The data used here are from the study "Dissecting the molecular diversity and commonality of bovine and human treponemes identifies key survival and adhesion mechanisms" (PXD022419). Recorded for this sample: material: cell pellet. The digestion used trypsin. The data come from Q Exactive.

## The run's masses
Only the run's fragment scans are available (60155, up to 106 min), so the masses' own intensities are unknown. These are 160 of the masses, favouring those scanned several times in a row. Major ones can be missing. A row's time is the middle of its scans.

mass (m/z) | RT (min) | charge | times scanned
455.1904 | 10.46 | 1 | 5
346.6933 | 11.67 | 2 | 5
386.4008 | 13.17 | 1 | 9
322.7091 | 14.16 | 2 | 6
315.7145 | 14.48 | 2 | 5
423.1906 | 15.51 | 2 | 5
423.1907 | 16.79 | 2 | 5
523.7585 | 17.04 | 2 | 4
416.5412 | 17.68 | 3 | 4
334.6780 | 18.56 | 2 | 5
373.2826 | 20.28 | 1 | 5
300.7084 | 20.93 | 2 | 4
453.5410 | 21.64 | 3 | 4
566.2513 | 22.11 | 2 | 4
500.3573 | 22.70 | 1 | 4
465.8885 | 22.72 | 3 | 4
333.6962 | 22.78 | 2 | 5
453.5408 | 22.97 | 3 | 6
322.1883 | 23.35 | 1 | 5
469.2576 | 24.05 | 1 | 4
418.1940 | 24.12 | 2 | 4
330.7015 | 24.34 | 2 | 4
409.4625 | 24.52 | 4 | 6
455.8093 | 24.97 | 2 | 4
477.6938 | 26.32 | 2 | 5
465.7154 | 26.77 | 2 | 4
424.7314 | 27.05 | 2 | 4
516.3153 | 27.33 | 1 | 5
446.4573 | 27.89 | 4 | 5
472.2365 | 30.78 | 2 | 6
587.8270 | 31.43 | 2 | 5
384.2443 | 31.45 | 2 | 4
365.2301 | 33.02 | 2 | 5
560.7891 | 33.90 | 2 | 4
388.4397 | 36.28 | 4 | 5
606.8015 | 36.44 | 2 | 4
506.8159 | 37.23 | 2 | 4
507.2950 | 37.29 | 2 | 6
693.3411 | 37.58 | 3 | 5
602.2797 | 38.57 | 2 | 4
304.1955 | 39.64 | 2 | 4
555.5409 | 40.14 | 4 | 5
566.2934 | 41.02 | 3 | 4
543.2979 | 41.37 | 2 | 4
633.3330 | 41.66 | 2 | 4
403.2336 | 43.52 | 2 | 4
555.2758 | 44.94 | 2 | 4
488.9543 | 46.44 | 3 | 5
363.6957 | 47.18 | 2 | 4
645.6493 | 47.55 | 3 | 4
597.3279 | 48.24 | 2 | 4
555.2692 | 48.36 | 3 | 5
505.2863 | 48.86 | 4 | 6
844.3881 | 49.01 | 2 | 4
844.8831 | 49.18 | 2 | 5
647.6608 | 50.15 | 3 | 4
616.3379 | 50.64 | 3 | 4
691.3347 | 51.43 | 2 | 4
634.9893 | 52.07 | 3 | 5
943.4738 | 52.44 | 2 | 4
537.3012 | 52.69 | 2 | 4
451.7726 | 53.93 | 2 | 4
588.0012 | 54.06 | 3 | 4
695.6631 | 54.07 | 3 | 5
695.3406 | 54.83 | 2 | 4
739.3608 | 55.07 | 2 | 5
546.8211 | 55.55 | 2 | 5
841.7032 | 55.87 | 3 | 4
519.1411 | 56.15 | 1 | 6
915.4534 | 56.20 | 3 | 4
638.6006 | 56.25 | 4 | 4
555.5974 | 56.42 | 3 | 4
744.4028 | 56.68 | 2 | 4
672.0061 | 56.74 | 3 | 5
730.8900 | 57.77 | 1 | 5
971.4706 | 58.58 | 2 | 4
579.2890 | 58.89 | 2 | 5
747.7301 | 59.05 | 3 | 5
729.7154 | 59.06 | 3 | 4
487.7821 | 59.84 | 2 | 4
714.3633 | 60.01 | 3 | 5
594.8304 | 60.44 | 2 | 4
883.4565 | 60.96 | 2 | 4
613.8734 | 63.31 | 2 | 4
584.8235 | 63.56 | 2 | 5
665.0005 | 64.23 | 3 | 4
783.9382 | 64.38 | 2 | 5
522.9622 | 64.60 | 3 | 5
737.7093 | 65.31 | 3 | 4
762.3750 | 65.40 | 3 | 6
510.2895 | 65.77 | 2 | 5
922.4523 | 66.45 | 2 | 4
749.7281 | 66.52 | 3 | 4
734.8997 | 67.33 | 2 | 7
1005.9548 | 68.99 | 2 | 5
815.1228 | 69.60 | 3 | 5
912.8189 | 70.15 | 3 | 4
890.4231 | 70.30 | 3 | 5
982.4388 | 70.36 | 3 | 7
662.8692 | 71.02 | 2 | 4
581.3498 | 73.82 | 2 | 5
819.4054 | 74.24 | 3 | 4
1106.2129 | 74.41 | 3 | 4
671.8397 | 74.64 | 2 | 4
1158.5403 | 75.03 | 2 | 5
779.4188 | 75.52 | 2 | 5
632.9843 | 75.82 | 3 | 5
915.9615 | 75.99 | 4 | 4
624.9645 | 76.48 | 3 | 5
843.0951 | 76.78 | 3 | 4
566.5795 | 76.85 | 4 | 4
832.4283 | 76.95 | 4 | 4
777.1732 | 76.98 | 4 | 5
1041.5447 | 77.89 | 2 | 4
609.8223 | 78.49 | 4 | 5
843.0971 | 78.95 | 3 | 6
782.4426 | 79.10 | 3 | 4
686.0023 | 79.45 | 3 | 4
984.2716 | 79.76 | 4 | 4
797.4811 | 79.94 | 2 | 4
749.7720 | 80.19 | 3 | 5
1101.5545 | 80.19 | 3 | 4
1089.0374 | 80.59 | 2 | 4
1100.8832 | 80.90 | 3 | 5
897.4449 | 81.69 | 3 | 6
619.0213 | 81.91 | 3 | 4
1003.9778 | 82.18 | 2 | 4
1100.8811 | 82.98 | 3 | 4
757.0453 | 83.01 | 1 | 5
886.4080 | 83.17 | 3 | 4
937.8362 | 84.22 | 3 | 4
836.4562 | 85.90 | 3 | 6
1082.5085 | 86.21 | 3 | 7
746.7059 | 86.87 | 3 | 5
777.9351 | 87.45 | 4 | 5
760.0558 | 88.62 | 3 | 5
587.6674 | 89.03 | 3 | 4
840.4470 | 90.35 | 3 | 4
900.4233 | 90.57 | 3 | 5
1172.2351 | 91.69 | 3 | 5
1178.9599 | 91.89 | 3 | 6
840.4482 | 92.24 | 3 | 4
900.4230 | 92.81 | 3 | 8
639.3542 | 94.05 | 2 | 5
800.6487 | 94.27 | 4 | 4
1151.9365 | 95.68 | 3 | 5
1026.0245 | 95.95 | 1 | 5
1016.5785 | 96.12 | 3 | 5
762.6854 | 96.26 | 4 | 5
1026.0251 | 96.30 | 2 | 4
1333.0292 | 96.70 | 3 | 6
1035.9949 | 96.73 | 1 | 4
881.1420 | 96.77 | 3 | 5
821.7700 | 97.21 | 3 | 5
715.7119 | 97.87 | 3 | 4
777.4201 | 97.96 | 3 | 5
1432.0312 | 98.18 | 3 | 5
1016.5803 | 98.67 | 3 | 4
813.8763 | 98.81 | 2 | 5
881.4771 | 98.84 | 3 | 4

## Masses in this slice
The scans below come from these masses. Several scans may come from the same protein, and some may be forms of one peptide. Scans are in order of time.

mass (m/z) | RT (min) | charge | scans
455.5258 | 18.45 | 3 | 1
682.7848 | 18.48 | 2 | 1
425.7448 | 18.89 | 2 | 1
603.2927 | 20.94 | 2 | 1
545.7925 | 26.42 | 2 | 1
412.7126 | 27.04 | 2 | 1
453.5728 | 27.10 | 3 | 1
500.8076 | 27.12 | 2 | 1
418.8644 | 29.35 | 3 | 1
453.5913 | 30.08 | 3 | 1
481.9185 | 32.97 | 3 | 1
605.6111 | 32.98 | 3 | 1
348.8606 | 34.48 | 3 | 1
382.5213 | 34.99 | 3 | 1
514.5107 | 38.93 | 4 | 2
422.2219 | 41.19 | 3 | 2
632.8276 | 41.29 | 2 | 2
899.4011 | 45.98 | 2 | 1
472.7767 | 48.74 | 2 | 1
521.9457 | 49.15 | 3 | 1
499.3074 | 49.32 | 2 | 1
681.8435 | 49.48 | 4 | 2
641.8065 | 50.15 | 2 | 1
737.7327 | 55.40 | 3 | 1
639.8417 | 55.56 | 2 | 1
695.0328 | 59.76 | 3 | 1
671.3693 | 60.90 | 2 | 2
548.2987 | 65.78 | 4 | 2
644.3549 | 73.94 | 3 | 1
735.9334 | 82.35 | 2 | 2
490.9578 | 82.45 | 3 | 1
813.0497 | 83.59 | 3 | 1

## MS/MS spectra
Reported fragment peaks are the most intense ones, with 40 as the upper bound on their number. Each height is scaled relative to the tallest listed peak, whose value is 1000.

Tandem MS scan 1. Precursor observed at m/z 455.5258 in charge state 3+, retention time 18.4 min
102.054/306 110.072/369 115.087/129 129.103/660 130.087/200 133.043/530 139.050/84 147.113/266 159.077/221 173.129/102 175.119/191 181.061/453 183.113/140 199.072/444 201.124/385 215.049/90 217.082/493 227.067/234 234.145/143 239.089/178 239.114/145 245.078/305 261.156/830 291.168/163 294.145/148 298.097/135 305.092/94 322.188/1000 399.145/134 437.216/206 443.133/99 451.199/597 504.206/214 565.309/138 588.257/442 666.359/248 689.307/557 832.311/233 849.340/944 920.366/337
Peptide: EDLSAC(cam)THC(cam)GSK - 99%
Protein: Valine--tRNA ligase (valS, A0A0B7H1N8, Treponema phagedenis)
Ions assigned: a1 = 102.054 | immonium H = 110.072 | y1-H2O = 129.103 | y1-NH3 = 130.087 | immonium C(cam) = 133.043 | y1 = 147.113 | int SA = 159.077 | int LS-CO = 173.129 | int LS-H2O = 183.113 | int LS = 201.124 | a2 = 217.082 | b2-H2O = 227.067 | y2 = 234.145 | int TH = 239.114 | b2 = 245.078 | y3 = 291.168 | int HC(cam) = 298.097 | int C(cam)GS = 305.092 | int C(cam)TH = 399.145 | y4 = 451.199 | y9++ = 504.206 | y5 = 588.257 | y6 = 689.307 | y7-NH3 = 832.311 | y7 = 849.340 | y8 = 920.366

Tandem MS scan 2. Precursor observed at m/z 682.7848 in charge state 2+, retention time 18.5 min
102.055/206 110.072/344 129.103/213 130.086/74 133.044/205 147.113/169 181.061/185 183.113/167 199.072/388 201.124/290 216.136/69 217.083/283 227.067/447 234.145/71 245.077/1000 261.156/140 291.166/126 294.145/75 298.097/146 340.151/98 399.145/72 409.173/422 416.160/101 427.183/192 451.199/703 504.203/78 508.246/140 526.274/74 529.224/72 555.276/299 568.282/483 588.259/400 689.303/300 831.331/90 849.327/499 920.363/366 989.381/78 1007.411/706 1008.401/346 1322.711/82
Same neutral mass as scan 1, at another charge and at about the same time. Shared peaks include scan 1's y2, y3, y4, y5, y6, y7, y8 and y9++.
Peptide: EDLSAC(cam)THC(cam)GSK - 99%
Protein: Valine--tRNA ligase (valS, A0A0B7H1N8, Treponema phagedenis)
Ions assigned: a1 = 102.055 | immonium H = 110.072 | y1-H2O = 129.103 | y1-NH3 = 130.086 | immonium C(cam) = 133.044 | y1 = 147.113 | int LS-H2O = 183.113 | int LS = 201.124 | y2-H2O = 216.136 | a2 = 217.083 | b2-H2O = 227.067 | y2 = 234.145 | b2 = 245.077 | y3 = 291.166 | int HC(cam) = 298.097 | b3-H2O = 340.151 | int C(cam)TH = 399.145 | y7-H2O++ = 416.160 | b4-H2O = 427.183 | y4 = 451.199 | y9++ = 504.203 | y5 = 588.259 | y6 = 689.303 | y7-H2O = 831.331 | y7 = 849.327 | y8 = 920.363 | y9-H2O = 989.381 | y9 = 1007.411

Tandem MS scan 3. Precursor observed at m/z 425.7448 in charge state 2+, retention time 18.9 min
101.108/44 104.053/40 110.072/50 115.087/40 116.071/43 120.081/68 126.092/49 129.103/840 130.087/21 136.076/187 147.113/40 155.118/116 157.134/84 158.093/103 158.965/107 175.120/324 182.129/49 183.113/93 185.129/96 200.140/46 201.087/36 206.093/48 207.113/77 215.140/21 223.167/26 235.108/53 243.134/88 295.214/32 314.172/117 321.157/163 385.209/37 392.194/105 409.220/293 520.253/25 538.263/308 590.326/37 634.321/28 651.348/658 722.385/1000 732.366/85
Peptide: KALEAYR - 99%
Protein: Valine--tRNA ligase (valS, A0A0B7H1N8, Treponema phagedenis)
Ions assigned: a1 = 101.108 | immonium Y = 136.076 | int AL-CO = 157.134 | y1-NH3 = 158.093 | y1 = 175.120 | b2-H2O = 182.129 | b2-NH3 = 183.113 | int AL = 185.129 | b2 = 200.140 | int EA = 201.087 | int AY-CO = 207.113 | int LE-CO = 215.140 | int AY = 235.108 | int LE = 243.134 | b3-H2O = 295.214 | int ALE = 314.172 | y2-NH3 = 321.157 | int ALEA = 385.209 | y3-NH3 = 392.194 | y3 = 409.220 | y4-H2O = 520.253 | y4 = 538.263 | y5-NH3 = 634.321 | y5 = 651.348 | y6 = 722.385

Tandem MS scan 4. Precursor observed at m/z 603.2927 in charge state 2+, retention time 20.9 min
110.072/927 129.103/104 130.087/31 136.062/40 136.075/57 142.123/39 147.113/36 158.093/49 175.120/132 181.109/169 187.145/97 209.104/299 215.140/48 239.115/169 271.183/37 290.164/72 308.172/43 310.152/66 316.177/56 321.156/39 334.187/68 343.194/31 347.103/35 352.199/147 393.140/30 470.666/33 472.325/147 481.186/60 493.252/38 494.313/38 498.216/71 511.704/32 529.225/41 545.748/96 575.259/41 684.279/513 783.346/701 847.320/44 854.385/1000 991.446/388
Peptide: ITHAVGEC(cam)YR - 99%
Protein: Valine--tRNA ligase (valS, A0A0B7H1N8, Treponema phagedenis)
Ions assigned: immonium H = 110.072 | immonium Y = 136.075 | y1-NH3 = 158.093 | y1 = 175.120 | int HA-CO = 181.109 | a2 = 187.145 | int HA = 209.104 | b2 = 215.140 | int TH = 239.115 | b6++ = 290.164 | int HAV = 308.172 | int THA = 310.152 | y2-NH3 = 321.156 | b3-H2O = 334.187 | int GEC(cam) = 347.103 | b3 = 352.199 | y3-NH3 = 481.186 | y3 = 498.216 | y5 = 684.279 | y6 = 783.346 | y7 = 854.385 | y8 = 991.446

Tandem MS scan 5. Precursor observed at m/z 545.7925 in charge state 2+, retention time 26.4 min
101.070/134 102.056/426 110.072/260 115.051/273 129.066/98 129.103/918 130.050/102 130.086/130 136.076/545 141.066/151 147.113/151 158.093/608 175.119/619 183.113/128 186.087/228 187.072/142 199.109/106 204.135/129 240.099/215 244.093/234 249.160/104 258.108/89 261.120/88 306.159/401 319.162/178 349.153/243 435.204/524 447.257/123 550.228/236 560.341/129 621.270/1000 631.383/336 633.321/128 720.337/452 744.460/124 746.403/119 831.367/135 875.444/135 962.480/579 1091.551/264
Peptide: KSELTELDR - 99%
Protein: Valine--tRNA ligase (valS, A0A0B7H1N8, Treponema phagedenis)
Ions assigned: immonium E = 102.056 | y1-NH3 = 158.093 | y1 = 175.119 | b2-NH3 = 199.109 | y5 = 633.321 | y6 = 746.403 | y7 = 875.444 | y8 = 962.480
Probable co-eluting peptide: GGEQVADEMR/2 at m/z 546.25, with b2 = 115.051 | b3 = 244.093 | y2 = 306.159 | y3 = 435.204 | y4 = 550.228 | y5 = 621.270 | y6 = 720.337

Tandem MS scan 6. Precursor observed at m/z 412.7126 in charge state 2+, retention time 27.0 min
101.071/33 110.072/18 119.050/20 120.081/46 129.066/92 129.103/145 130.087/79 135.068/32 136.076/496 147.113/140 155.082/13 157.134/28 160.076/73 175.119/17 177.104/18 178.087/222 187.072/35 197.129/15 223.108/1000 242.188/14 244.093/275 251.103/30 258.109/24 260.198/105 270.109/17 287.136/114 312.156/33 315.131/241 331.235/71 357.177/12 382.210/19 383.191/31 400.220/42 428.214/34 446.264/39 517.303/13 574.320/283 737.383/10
Peptide: SYGADALK - 99%
Protein: Valine--tRNA ligase (valS, A0A0B7H1N8, Treponema phagedenis)
Ions assigned: int GA-CO = 101.071 | int GA = 129.066 | y1-H2O = 129.103 | y1-NH3 = 130.087 | immonium Y = 136.076 | y1 = 147.113 | int AD = 187.072 | a2 = 223.108 | y2-H2O = 242.188 | int GAD = 244.093 | b2 = 251.103 | int ADA = 258.109 | y2 = 260.198 | int GADA = 315.131 | y3 = 331.235 | y4 = 446.264 | y5 = 517.303 | y6 = 574.320 | y7 = 737.383

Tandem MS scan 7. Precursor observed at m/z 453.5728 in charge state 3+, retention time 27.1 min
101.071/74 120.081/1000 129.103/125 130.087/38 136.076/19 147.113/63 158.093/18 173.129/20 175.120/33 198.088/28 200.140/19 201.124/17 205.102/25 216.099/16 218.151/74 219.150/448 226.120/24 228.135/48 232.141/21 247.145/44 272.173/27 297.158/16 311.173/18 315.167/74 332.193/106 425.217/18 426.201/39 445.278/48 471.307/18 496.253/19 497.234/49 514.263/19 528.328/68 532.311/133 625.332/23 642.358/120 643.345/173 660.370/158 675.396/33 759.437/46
Peptide: LPQNC(cam)AFGAKPR - 90%
Protein: Valine--tRNA ligase (valS, A0A0B7H1N8, Treponema phagedenis)
Ions assigned: immonium Q = 101.071 | immonium F = 120.081 | y1-NH3 = 158.093 | y1 = 175.120 | y2 = 272.173 | y4 = 471.307 | y5 = 528.328 | y6 = 675.396
Probable co-eluting peptide: FVQSLNAK/2 at m/z 453.76, with y1 = 147.113 | y2 = 218.151 | b2 = 247.145 | y3 = 332.193 | y4 = 445.278 | y5 = 532.311 | y6 = 660.370 | y7 = 759.437

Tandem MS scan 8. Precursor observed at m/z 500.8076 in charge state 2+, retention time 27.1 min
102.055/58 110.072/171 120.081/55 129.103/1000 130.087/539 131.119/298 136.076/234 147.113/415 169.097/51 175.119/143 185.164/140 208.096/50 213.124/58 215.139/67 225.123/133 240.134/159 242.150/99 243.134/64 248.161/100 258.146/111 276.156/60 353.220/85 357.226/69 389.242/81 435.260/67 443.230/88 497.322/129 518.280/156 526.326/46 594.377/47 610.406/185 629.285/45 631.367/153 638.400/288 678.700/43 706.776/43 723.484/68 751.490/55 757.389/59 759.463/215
Peptide: LQKIELEK - 99%
Protein: Valine--tRNA ligase (valS, A0A0B7H1N8, Treponema phagedenis)
Ions assigned: immonium E = 102.055 | y1-H2O = 129.103 | y1-NH3 = 130.087 | y1 = 147.113 | b2-NH3 = 225.123 | b2 = 242.150 | y2-H2O = 258.146 | y2 = 276.156 | b3-NH3 = 353.220 | y3 = 389.242 | y7-H2O++ = 435.260 | y4 = 518.280 | y5 = 631.367 | y6 = 759.463

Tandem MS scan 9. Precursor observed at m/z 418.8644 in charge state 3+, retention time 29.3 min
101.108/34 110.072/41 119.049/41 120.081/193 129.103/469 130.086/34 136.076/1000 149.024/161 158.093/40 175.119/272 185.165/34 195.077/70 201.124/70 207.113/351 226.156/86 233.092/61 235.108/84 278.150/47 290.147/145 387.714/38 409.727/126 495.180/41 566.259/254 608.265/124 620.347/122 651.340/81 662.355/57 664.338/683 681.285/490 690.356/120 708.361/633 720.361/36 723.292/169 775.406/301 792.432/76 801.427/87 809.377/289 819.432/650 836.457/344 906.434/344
Peptide: AYNPKDFEDR - 99%
Protein: Valine--tRNA ligase (valS, A0A0B7H1N8, Treponema phagedenis)
Ions assigned: immonium K = 101.108 | immonium F = 120.081 | immonium Y = 136.076 | y1-NH3 = 158.093 | y1 = 175.119 | a2 = 207.113 | int PK = 226.156 | b2 = 235.108 | y2 = 290.147 | y4 = 566.259 | y5 = 681.285 | y6 = 809.377 | y7 = 906.434

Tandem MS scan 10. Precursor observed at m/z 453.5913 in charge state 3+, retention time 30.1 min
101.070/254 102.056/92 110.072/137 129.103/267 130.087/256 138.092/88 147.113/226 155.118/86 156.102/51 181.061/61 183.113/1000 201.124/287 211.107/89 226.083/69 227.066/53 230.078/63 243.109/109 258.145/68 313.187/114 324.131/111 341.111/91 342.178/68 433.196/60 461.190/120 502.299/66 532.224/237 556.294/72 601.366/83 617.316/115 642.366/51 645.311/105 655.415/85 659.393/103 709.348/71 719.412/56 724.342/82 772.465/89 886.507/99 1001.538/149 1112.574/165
Peptide: DAHHAIIVNQLK - 99%
Protein: Valine--tRNA ligase (valS, A0A0B7H1N8, Treponema phagedenis)
Ions assigned: immonium Q = 101.070 | immonium H = 110.072 | y1-H2O = 129.103 | y1-NH3 = 130.087 | y1 = 147.113 | b3 = 324.131 | int VNQ = 342.178 | a4 = 433.196 | b4 = 461.190 | y4 = 502.299 | b5 = 532.224 | y5 = 601.366 | a6 = 617.316 | b6 = 645.311

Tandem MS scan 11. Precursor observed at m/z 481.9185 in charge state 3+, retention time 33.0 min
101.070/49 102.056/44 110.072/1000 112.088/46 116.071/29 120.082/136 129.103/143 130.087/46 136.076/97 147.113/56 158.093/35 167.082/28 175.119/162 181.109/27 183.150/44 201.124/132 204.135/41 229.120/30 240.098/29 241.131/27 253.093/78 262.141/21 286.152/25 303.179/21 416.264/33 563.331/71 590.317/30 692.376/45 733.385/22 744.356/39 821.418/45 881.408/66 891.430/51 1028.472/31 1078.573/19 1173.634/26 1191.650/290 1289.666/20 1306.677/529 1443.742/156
Peptide: HDLTREEFLQR - 99%
Protein: Valine--tRNA ligase (valS, A0A0B7H1N8, Treponema phagedenis)
Ions assigned: immonium Q = 101.070 | immonium E = 102.056 | immonium H = 110.072 | immonium R-NH3 = 112.088 | immonium F = 120.082 | y1-NH3 = 158.093 | y1 = 175.119 | int DL-CO = 201.124 | int DL = 229.120 | b2 = 253.093 | y2-NH3 = 286.152 | y2 = 303.179 | y3 = 416.264 | y4 = 563.331 | y5 = 692.376 | y6 = 821.418 | b7 = 881.408 | y8 = 1078.573 | y9-H2O = 1173.634 | y9 = 1191.650 | y10 = 1306.677 | precursor = 1443.742

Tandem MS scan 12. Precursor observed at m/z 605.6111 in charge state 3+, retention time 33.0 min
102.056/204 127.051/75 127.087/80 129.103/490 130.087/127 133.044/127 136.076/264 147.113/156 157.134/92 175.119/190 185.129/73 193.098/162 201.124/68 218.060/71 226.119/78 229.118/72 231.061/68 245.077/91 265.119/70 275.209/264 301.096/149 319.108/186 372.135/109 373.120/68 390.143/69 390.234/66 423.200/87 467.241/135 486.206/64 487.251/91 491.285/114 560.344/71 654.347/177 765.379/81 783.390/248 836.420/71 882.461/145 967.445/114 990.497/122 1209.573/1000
Peptide: C(cam)GTALADDEVEYTDKK - 99%
Protein: Valine--tRNA ligase (valS, A0A0B7H1N8, Treponema phagedenis)
Ions assigned: immonium E = 102.056 | y1-H2O = 129.103 | y1-NH3 = 130.087 | a1 = 133.044 | immonium Y = 136.076 | y1 = 147.113 | b2 = 218.060 | y2 = 275.209 | b3-H2O = 301.096 | b3 = 319.108 | b4-H2O = 372.135 | b4 = 390.143 | y3 = 390.234 | y4 = 491.285 | y5 = 654.347 | y6-H2O = 765.379 | y6 = 783.390 | y7 = 882.461

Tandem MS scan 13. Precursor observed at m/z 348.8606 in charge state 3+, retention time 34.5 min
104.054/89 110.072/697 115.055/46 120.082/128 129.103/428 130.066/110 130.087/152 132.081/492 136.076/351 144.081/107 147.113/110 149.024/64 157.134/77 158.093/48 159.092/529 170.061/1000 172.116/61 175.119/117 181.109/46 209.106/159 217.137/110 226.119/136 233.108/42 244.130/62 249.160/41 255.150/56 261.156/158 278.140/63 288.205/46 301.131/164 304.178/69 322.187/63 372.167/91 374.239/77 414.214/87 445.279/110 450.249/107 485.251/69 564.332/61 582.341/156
Peptide: WIYHALNK - 99%
Protein: Valine--tRNA ligase (valS, A0A0B7H1N8, Treponema phagedenis)
Ions assigned: immonium H = 110.072 | y1-H2O = 129.103 | y1-NH3 = 130.087 | immonium Y = 136.076 | y1 = 147.113 | immonium W = 159.092 | y2-NH3 = 244.130 | y2 = 261.156 | int HAL = 322.187 | int YHA = 372.167 | y3 = 374.239 | int IYH = 414.214 | y4 = 445.279 | int IYHA = 485.251 | y5 = 582.341

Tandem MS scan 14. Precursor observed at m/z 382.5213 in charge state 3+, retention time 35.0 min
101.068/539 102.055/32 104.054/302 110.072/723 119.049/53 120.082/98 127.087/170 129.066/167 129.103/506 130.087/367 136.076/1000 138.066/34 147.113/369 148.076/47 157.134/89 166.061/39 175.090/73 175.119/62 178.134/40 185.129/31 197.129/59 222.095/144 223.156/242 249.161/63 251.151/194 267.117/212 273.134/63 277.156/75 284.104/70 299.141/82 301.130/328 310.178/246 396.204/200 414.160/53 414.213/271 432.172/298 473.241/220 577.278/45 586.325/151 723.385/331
Peptide: GAMYHIYYK - 99%
Protein: Valine--tRNA ligase (valS, A0A0B7H1N8, Treponema phagedenis)
Ions assigned: immonium M = 104.054 | immonium H = 110.072 | b2 = 129.066 | y1-H2O = 129.103 | y1-NH3 = 130.087 | immonium Y = 136.076 | y1 = 147.113 | int HI-CO = 223.156 | int IY-CO = 249.161 | int HI = 251.151 | int YH-CO = 273.134 | int IY = 277.156 | int YH = 301.130 | y2 = 310.178 | int YHI = 414.213 | int MYH = 432.172 | y3 = 473.241 | int YHIY = 577.278 | y4 = 586.325 | y5 = 723.385

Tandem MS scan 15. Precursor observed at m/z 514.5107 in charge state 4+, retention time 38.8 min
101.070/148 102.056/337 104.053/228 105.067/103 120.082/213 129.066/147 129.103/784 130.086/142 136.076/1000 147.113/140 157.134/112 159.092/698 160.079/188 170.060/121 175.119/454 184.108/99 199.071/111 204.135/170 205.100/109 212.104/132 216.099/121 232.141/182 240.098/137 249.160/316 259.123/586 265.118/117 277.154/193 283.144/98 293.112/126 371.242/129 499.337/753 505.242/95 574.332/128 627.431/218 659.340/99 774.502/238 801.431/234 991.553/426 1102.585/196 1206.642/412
Peptide: IYEQWESQGC(cam)FKPVKR - 90%
Protein: Valine--tRNA ligase (valS, A0A0B7H1N8, Treponema phagedenis)
Ions assigned: immonium Q = 101.070 | immonium E = 102.056 | immonium F = 120.082 | immonium Y = 136.076 | immonium W = 159.092 | y1 = 175.119 | int SQ = 216.099 | a2 = 249.160 | int YE-CO = 265.118 | b2 = 277.154 | int YE = 293.112 | y4 = 499.337 | y5 = 627.431 | y11-H2O++ = 659.340 | y6 = 774.502 | y8 = 991.553 | y9-NH3 = 1102.585 | y10 = 1206.642

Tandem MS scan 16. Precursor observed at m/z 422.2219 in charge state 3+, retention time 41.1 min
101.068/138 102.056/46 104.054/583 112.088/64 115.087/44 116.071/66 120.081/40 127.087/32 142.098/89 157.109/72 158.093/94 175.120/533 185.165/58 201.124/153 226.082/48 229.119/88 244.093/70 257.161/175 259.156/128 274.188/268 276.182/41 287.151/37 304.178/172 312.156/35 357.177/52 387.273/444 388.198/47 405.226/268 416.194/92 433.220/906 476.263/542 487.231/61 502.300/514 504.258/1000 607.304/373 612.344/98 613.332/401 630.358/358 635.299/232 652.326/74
Peptide: RFEAMQDIVR - 99%
Protein: Valine--tRNA ligase (valS, A0A0B7H1N8, Treponema phagedenis)
Ions assigned: immonium E = 102.056 | immonium M = 104.054 | immonium R-NH3 = 112.088 | immonium F = 120.081 | y1-H2O = 157.109 | y1-NH3 = 158.093 | y1 = 175.120 | int DI-CO = 201.124 | int DI = 229.119 | int QD = 244.093 | y2-NH3 = 257.161 | y2 = 274.188 | a2 = 276.182 | b2-NH3 = 287.151 | b2 = 304.178 | int QDI = 357.177 | y3 = 387.273 | a3 = 405.226 | b3-NH3 = 416.194 | b3 = 433.220 | a4 = 476.263 | b4-NH3 = 487.231 | y4 = 502.300 | b4 = 504.258 | a5 = 607.304 | y5-H2O = 612.344 | y5-NH3 = 613.332 | y5 = 630.358 | b5 = 635.299

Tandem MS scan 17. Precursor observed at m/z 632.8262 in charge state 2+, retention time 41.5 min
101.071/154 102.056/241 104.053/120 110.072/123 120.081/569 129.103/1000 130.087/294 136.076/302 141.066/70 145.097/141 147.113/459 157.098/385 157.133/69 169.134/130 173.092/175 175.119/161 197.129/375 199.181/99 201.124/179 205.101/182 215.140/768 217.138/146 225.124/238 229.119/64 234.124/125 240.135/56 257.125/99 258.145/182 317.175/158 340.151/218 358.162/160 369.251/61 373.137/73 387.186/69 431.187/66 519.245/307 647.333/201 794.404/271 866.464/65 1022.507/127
Peptide: ELDLFKNEEK - 99%
Protein: Valine--tRNA ligase (valS, A0A0B7H1N8, Treponema phagedenis)
Ions assigned: a1 = 102.056 | immonium F = 120.081 | y1-H2O = 129.103 | y1-NH3 = 130.087 | y1 = 147.113 | int LD-CO = 201.124 | a2 = 215.140 | b2-H2O = 225.124 | int LD = 229.119 | y2-H2O = 258.145 | b3-H2O = 340.151 | b3 = 358.162 | int NEE = 373.137 | y3-H2O = 387.186 | y4 = 519.245 | y5 = 647.333 | y6 = 794.404 | y8 = 1022.507

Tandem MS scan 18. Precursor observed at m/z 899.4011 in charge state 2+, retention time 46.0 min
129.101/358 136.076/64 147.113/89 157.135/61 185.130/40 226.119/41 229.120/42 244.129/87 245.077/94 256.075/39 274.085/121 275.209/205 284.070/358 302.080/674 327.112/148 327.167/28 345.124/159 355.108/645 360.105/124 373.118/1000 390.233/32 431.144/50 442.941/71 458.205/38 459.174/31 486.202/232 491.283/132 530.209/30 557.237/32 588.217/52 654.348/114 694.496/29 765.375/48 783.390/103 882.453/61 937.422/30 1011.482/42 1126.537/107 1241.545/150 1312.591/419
Against scan 12, this peptide measures about 17.02 Da lighter. Recurring here: scan 12's y1, y2, y3, y4, y5, y6 and y7. Shifted by that mass: scan 12's b3 to 302.080, b4 to 373.118.
Peptide: C(pyrocam)GTALADDEVEYTDKK - 70%
Protein: Valine--tRNA ligase (valS, A0A0B7H1N8, Treponema phagedenis), if the peptide is right
Ions assigned: immonium Y = 136.076 | y1 = 147.113 | int AL-CO = 157.135 | int AL = 185.130 | int EV = 229.120 | int DK = 244.129 | int DE = 245.077 | a3 = 274.085 | y2 = 275.209 | b3-H2O = 284.070 | b3 = 302.080 | a4 = 345.124 | b4-H2O = 355.108 | int DDE = 360.105 | b4 = 373.118 | y3 = 390.233 | int ADDE = 431.144 | a5 = 458.205 | int DDEV = 459.174 | b5 = 486.202 | y4 = 491.283 | b6 = 557.237 | y5 = 654.348 | y6-H2O = 765.375 | y6 = 783.390 | y7 = 882.453 | y9 = 1126.537 | y10 = 1241.545 | y11 = 1312.591

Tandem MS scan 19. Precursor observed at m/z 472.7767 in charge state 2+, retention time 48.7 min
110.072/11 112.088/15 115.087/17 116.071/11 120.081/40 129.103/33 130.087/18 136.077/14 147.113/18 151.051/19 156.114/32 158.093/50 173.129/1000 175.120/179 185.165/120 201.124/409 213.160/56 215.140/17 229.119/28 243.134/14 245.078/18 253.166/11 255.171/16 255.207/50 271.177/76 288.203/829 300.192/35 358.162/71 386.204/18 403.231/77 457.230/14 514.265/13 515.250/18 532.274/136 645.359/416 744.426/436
Peptide: SLVLEDLR - 99%
Protein: Valine--tRNA ligase (valS, A0A0B7H1N8, Treponema phagedenis)
Ions assigned: immonium R-NH3 = 112.088 | y1-NH3 = 158.093 | a2 = 173.129 | y1 = 175.120 | int LV-CO = 185.165 | b2 = 201.124 | int LV = 213.160 | int LE-CO = 215.140 | int DL = 229.119 | int LE = 243.134 | int ED = 245.078 | y2-NH3 = 271.177 | y2 = 288.203 | b3 = 300.192 | int LED = 358.162 | y3-NH3 = 386.204 | y3 = 403.231 | int VLED = 457.230 | y4-H2O = 514.265 | y4-NH3 = 515.250 | y4 = 532.274 | y5 = 645.359 | y6 = 744.426

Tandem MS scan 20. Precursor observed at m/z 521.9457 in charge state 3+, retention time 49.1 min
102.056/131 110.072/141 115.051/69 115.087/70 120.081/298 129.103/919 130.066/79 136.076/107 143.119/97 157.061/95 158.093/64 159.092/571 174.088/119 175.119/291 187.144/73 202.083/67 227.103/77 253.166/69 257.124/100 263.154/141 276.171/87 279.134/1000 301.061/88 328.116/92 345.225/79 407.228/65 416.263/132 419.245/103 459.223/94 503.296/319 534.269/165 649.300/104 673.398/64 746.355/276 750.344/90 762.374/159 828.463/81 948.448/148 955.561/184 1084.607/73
Peptide: ERFTLDEGLSAAVR - 99%
Protein: Valine--tRNA ligase (valS, A0A0B7H1N8, Treponema phagedenis)
Ions assigned: a1 = 102.056 | immonium F = 120.081 | y1-NH3 = 158.093 | y1 = 175.119 | y3 = 345.225 | y4 = 416.263 | y5 = 503.296 | b4 = 534.269 | y7 = 673.398 | b6 = 762.374 | b8 = 948.448

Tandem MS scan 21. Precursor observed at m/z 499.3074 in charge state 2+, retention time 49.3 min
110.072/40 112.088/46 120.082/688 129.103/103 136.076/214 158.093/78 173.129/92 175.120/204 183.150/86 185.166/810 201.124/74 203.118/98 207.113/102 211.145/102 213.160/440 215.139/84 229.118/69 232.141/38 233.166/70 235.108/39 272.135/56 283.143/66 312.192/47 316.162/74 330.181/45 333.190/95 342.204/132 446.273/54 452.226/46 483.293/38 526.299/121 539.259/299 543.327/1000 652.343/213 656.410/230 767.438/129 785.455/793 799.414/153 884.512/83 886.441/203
Peptide: LVELPLTGR - 99%
Protein: Valine--tRNA ligase (valS, A0A0B7H1N8, Treponema phagedenis)
Ions assigned: immonium R-NH3 = 112.088 | y1-NH3 = 158.093 | y1 = 175.120 | int LP-CO = 183.150 | a2 = 185.166 | int LP = 211.145 | b2 = 213.160 | int LT = 215.139 | int VE = 229.118 | y2 = 232.141 | int PLT = 312.192 | y3-NH3 = 316.162 | y3 = 333.190 | b3 = 342.204 | y4 = 446.273 | y5-NH3 = 526.299 | y5 = 543.327 | y6 = 656.410 | y7-H2O = 767.438 | y7 = 785.455
Probable co-eluting peptide: LSFLSYNR/2 at m/z 500.27, with b2 = 201.124 | y3 = 452.226 | y4 = 539.259 | y5 = 652.343 | y6 = 799.414 | y7 = 886.441

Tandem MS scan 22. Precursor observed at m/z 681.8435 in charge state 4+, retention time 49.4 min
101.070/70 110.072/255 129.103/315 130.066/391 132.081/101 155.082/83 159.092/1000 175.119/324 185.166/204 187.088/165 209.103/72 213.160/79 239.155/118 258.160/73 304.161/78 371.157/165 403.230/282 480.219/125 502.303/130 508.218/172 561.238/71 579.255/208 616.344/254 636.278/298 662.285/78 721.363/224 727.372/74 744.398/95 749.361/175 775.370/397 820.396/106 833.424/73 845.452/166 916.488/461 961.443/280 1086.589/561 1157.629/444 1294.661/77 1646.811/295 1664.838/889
Peptide: MKGDETLWVPGTDHAGIATQNVVER - 99%
Protein: Valine--tRNA ligase (valS, A0A0B7H1N8, Treponema phagedenis)
Ions assigned: immonium Q = 101.070 | immonium H = 110.072 | int PG = 155.082 | immonium W = 159.092 | y1 = 175.119 | int HA = 209.103 | y2 = 304.161 | int PGTD = 371.157 | y3 = 403.230 | y4 = 502.303 | int PGTDH = 508.218 | b5 = 561.238 | int PGTDHA = 579.255 | y5 = 616.344 | b6 = 662.285 | y6-NH3 = 727.372 | y6 = 744.398 | b7 = 775.370 | y7 = 845.452 | y8 = 916.488 | b8 = 961.443 | y10 = 1086.589 | y11 = 1157.629 | y16-H2O = 1646.811 | y16 = 1664.838

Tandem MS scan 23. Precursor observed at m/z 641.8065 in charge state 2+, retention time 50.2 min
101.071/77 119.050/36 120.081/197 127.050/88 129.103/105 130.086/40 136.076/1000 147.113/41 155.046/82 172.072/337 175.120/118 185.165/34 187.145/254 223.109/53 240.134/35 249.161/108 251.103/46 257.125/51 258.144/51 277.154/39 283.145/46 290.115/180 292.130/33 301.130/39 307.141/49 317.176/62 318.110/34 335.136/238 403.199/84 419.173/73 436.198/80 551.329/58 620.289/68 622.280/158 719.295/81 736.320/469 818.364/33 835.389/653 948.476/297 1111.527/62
Peptide: GNYLVNWC(cam)TR - 99%
Protein: Valine--tRNA ligase (valS, A0A0B7H1N8, Treponema phagedenis)
Ions assigned: immonium Y = 136.076 | b2-NH3 = 155.046 | b2 = 172.072 | y1 = 175.120 | int YL-CO = 249.161 | int YL = 277.154 | int NW = 301.130 | a3 = 307.141 | b3-NH3 = 318.110 | b3 = 335.136 | y3-NH3 = 419.173 | y3 = 436.198 | y4 = 622.280 | y5-NH3 = 719.295 | y5 = 736.320 | y6-NH3 = 818.364 | y6 = 835.389 | y7 = 948.476 | y8 = 1111.527

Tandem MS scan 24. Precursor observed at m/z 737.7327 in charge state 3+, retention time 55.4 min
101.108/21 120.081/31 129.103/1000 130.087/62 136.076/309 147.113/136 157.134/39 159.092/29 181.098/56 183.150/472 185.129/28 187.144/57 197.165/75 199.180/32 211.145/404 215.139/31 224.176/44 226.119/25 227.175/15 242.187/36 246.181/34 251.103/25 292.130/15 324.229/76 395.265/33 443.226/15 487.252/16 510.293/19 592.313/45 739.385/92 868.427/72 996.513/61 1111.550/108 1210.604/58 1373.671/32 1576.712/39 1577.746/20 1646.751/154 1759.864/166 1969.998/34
Peptide: KIPIIADSYVDKEFGTGMVK - 99%
Protein: Valine--tRNA ligase (valS, A0A0B7H1N8, Treponema phagedenis)
Ions assigned: a1 = 101.108 | immonium F = 120.081 | y1-H2O = 129.103 | y1-NH3 = 130.087 | immonium Y = 136.076 | y1 = 147.113 | b2-H2O = 224.176 | b2 = 242.187 | y2 = 246.181 | int IPI = 324.229 | int PIIA = 395.265 | int PIIAD = 510.293 | y6 = 592.313 | y7 = 739.385 | y8 = 868.427 | y9 = 996.513 | y10 = 1111.550 | y11 = 1210.604 | y12 = 1373.671 | y16 = 1759.864 | y18 = 1969.998

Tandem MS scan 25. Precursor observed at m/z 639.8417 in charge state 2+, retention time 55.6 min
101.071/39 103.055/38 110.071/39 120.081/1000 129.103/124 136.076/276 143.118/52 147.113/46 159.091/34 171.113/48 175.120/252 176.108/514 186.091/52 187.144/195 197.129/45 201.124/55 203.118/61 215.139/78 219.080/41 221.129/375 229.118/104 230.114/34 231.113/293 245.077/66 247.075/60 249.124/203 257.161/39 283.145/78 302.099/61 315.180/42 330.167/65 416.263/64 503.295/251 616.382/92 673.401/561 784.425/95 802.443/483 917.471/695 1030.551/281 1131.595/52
Relative to scan 20, the neutral mass is about 285.15 Da lighter. Recurring here: that scan's y1, y4, y5 and y7. Moved by the same mass: scan 20's b4 to 249.124 (b2 here).
Peptide: FTLDEGLSAAVR - 99%
Protein: Valine--tRNA ligase (valS, A0A0B7H1N8, Treponema phagedenis)
Ions assigned: immonium F = 120.081 | int GL-CO = 143.118 | int GL = 171.113 | y1 = 175.120 | int TL-CO = 187.144 | int TL-H2O = 197.129 | int LS = 201.124 | int TL = 215.139 | a2 = 221.129 | int LD = 229.118 | int SAA = 230.114 | b2-H2O = 231.113 | int DE = 245.077 | b2 = 249.124 | y2-NH3 = 257.161 | int DEG = 302.099 | int TLD = 330.167 | y4 = 416.263 | y5 = 503.295 | y6 = 616.382 | y7 = 673.401 | y8 = 802.443 | y9 = 917.471 | y10 = 1030.551 | y11 = 1131.595

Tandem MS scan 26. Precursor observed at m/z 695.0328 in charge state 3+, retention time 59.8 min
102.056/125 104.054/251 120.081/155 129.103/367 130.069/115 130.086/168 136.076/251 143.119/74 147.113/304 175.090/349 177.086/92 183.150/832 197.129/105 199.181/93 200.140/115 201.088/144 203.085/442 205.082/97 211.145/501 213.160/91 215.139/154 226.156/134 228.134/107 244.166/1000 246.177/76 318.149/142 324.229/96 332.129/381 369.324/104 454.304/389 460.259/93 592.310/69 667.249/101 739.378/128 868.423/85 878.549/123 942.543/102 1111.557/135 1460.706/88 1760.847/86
Against scan 24, the neutral mass is about 128.10 Da lighter. Shared peaks include scan 24's y1, y2, y6, y7, y8 and y10.
Peptide: IPIIADSYVDKEFGTGMVK - 99%
Protein: Valine--tRNA ligase (valS, A0A0B7H1N8, Treponema phagedenis)
Ions assigned: immonium E = 102.056 | immonium M = 104.054 | immonium F = 120.081 | y1-H2O = 129.103 | y1-NH3 = 130.086 | immonium Y = 136.076 | y1 = 147.113 | a2 = 183.150 | b2 = 211.145 | y2 = 246.177 | b3 = 324.229 | y6 = 592.310 | y7 = 739.378 | y8 = 868.423 | y10 = 1111.557 | y13 = 1460.706

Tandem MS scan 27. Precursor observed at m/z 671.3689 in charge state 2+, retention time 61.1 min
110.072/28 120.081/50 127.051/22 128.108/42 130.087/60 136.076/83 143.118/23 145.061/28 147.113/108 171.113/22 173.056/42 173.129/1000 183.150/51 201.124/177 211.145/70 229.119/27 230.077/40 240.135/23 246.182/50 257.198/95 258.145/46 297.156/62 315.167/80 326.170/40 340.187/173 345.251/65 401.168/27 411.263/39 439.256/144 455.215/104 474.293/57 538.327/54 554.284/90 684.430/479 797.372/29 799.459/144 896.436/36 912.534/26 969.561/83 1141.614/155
Peptide: SLGN(deam)GIDPLEVVK - 99%
Protein: Valine--tRNA ligase (valS, A0A0B7H1N8, Treponema phagedenis)
Ions assigned: y1-NH3 = 130.087 | int LG-CO = 143.118 | int GN(deam)-CO = 145.061 | y1 = 147.113 | int LG = 171.113 | int GN(deam) = 173.056 | a2 = 173.129 | int PL-CO = 183.150 | b2 = 201.124 | int PL = 211.145 | int ID = 229.119 | int GN(deam)G = 230.077 | b3-H2O = 240.135 | y2 = 246.182 | b3 = 258.145 | int IDP = 326.170 | int PLE = 340.187 | y3 = 345.251 | int N(deam)GID = 401.168 | int IDPL = 439.256 | int DPLE = 455.215 | y4 = 474.293 | int PLEVV = 538.327 | y6 = 684.430 | y7 = 799.459 | y8 = 912.534 | y9 = 969.561 | y11 = 1141.614

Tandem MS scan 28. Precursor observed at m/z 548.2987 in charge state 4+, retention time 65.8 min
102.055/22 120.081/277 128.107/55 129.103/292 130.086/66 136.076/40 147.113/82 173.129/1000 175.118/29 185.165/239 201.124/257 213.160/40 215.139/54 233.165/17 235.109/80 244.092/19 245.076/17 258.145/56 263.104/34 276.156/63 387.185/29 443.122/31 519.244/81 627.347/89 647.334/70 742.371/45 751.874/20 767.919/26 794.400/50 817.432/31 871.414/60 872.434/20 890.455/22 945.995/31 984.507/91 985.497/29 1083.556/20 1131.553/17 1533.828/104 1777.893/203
Compared with scan 17, the neutral mass is about 925.53 Da heavier. The peaks in common include that scan's y1, y4, y5 and y6.
Peptide: SLVLEDLRELDLFKNEEK - 99%
Protein: Valine--tRNA ligase (valS, A0A0B7H1N8, Treponema phagedenis)
Ions assigned: immonium E = 102.055 | immonium F = 120.081 | y1-H2O = 129.103 | y1-NH3 = 130.086 | y1 = 147.113 | a2 = 173.129 | int LV-CO = 185.165 | b2 = 201.124 | int LV = 213.160 | int NE = 244.092 | int ED = 245.076 | y2-H2O = 258.145 | y2 = 276.156 | y3-H2O = 387.185 | y4 = 519.244 | y5 = 647.334 | y6 = 794.400 | y7-NH3 = 890.455 | y15++ = 945.995 | y12 = 1533.828 | y14 = 1777.893

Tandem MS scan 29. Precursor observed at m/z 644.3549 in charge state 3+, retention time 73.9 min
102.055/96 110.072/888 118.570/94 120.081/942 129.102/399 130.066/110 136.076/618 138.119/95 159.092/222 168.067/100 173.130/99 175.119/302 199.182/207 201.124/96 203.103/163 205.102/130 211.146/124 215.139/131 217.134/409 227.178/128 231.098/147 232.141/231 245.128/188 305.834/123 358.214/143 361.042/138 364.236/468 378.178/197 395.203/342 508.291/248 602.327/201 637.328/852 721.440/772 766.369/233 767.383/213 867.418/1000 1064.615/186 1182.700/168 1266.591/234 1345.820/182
Peptide: LLHPFLPFVTEEIYGR - 99%
Protein: Valine--tRNA ligase (valS, A0A0B7H1N8, Treponema phagedenis)
Ions assigned: immonium E = 102.055 | immonium H = 110.072 | immonium F = 120.081 | immonium Y = 136.076 | int VT-CO = 173.130 | y1 = 175.119 | a2 = 199.182 | int VT = 201.124 | int TE-CO = 203.103 | int LP = 211.146 | int PF-CO = 217.134 | b2 = 227.178 | int TE = 231.098 | y2 = 232.141 | int PF = 245.128 | int PFL = 358.214 | b3 = 364.236 | y3-NH3 = 378.178 | y3 = 395.203 | y4 = 508.291 | y5 = 637.328 | b6 = 721.440 | y6 = 766.369 | y7 = 867.418 | b9 = 1064.615

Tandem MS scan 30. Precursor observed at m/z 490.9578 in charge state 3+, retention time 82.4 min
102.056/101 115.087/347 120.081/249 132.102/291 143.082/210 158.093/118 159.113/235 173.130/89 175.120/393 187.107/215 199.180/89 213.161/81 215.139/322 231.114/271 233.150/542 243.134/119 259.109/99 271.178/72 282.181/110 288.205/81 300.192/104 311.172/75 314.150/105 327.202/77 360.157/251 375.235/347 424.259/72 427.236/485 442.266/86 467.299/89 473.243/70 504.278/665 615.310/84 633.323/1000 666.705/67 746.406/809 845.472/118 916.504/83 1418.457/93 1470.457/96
Peptide: AASVLLAVLEESLR - 99%
Protein: Valine--tRNA ligase (valS, A0A0B7H1N8, Treponema phagedenis)
Ions assigned: immonium E = 102.056 | a2 = 115.087 | b2 = 143.082 | y1-NH3 = 158.093 | int SV-CO = 159.113 | y1 = 175.120 | int SV = 187.107 | int VL = 213.161 | int LE-CO = 215.139 | int LE = 243.134 | y2-NH3 = 271.178 | int SVL-H2O = 282.181 | y2 = 288.205 | int SVL = 300.192 | b4-H2O = 311.172 | y3 = 375.235 | b5-H2O = 424.259 | b5 = 442.266 | y4 = 504.278 | y5-H2O = 615.310 | y5 = 633.323 | y6 = 746.406 | y7 = 845.472 | y8 = 916.504

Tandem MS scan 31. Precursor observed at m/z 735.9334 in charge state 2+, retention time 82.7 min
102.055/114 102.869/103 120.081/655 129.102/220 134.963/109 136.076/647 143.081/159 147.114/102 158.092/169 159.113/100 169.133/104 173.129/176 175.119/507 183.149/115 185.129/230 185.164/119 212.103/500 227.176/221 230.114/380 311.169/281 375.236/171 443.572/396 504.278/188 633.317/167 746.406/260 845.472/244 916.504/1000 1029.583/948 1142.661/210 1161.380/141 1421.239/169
The same neutral mass as scan 30, in a different charge state and at about the same time. The peaks in common include scan 30's b2, y1, y3, y4, y5, y6, y7 and y8.
Peptide: AASVLLAVLEESLR - 99%
Protein: Valine--tRNA ligase (valS, A0A0B7H1N8, Treponema phagedenis)
Ions assigned: immonium E = 102.055 | b2 = 143.081 | y1-NH3 = 158.092 | y1 = 175.119 | int LA = 185.129 | b3-H2O = 212.103 | int LL = 227.176 | b3 = 230.114 | b4-H2O = 311.169 | y3 = 375.236 | y4 = 504.278 | y5 = 633.317 | y6 = 746.406 | y7 = 845.472 | y8 = 916.504 | y9 = 1029.583 | y10 = 1142.661

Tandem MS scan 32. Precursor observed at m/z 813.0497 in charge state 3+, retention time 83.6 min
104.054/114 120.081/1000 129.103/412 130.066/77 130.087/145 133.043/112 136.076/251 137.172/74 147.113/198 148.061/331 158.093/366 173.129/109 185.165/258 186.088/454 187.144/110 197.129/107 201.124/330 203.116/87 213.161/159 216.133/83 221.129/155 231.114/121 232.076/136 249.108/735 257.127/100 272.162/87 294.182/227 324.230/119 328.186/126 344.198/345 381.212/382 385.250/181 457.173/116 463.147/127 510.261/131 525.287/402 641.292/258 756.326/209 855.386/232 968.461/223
Peptide: FTLAFMC(cam)AQGQDVLVDMESFK - 90%
Protein: Valine--tRNA ligase (valS, A0A0B7H1N8, Treponema phagedenis)
Ions assigned: immonium M = 104.054 | immonium F = 120.081 | y1-H2O = 129.103 | y1-NH3 = 130.087 | immonium C(cam) = 133.043 | y1 = 147.113 | int QG-CO = 158.093 | int VL-CO = 185.165 | int QG = 186.088 | int VL = 213.161 | a2 = 221.129 | b2-H2O = 231.114 | int C(cam)A = 232.076 | int AQG = 257.127 | y2 = 294.182 | int DVL = 328.186 | b3-H2O = 344.198 | y3 = 381.212 | int DMES = 463.147 | y4 = 510.261 | y5 = 641.292 | y6 = 756.326 | y7 = 855.386 | y8 = 968.461

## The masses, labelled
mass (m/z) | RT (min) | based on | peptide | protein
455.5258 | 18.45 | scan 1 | EDLSAC(cam)THC(cam)GSK | valS
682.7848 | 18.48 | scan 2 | EDLSAC(cam)THC(cam)GSK | valS
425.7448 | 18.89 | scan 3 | KALEAYR | valS
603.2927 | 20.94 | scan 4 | ITHAVGEC(cam)YR | valS
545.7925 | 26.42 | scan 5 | KSELTELDR | valS
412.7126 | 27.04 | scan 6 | SYGADALK | valS
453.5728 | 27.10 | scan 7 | LPQNC(cam)AFGAKPR | valS
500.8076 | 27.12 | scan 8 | LQKIELEK | valS
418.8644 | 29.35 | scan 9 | AYNPKDFEDR | valS
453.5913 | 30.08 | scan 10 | DAHHAIIVNQLK | valS
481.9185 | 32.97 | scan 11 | HDLTREEFLQR | valS
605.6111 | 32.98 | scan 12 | C(cam)GTALADDEVEYTDKK | valS
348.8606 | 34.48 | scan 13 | WIYHALNK | valS
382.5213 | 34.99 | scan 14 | GAMYHIYYK | valS
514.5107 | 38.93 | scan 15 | IYEQWESQGC(cam)FKPVKR | valS
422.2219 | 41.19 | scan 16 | RFEAMQDIVR | valS
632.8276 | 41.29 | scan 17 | ELDLFKNEEK | valS
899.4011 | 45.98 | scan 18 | C(pyrocam)GTALADDEVEYTDKK (uncertain) | valS, if the peptide is right
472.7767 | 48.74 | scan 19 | SLVLEDLR | valS
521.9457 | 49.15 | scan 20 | ERFTLDEGLSAAVR | valS
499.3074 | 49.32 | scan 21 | LVELPLTGR | valS
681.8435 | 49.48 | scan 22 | MKGDETLWVPGTDHAGIATQNVVER | valS
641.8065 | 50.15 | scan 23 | GNYLVNWC(cam)TR | valS
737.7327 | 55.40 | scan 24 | KIPIIADSYVDKEFGTGMVK | valS
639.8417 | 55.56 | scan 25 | FTLDEGLSAAVR | valS
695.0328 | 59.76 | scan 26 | IPIIADSYVDKEFGTGMVK | valS
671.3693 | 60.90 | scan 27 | SLGN(deam)GIDPLEVVK | valS
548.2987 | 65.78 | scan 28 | SLVLEDLRELDLFKNEEK | valS
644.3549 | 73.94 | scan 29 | LLHPFLPFVTEEIYGR | valS
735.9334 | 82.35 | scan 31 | AASVLLAVLEESLR | valS
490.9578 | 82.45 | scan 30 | AASVLLAVLEESLR | valS
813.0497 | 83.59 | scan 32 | FTLAFMC(cam)AQGQDVLVDMESFK | valS

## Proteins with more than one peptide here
- Scans 1, 2, 3, 4, 5, 6, 7, 8, 9, 10, 11, 12, 13, 14, 15, 16, 17, 19, 20, 21, 22, 23, 24, 25, 26, 27, 28, 29, 30, 31 and 32: 29 peptides of Valine--tRNA ligase (valS, A0A0B7H1N8, Treponema phagedenis). These scans cover residues 5-38, 78-102, 112-122, 128-139, 150-163, 178-212, 258-286, 334-361, 443-454, 542-583, 613-629, 636-642, 681-722 and 746-755 of its 900 residues. Scan 18 may belong here too.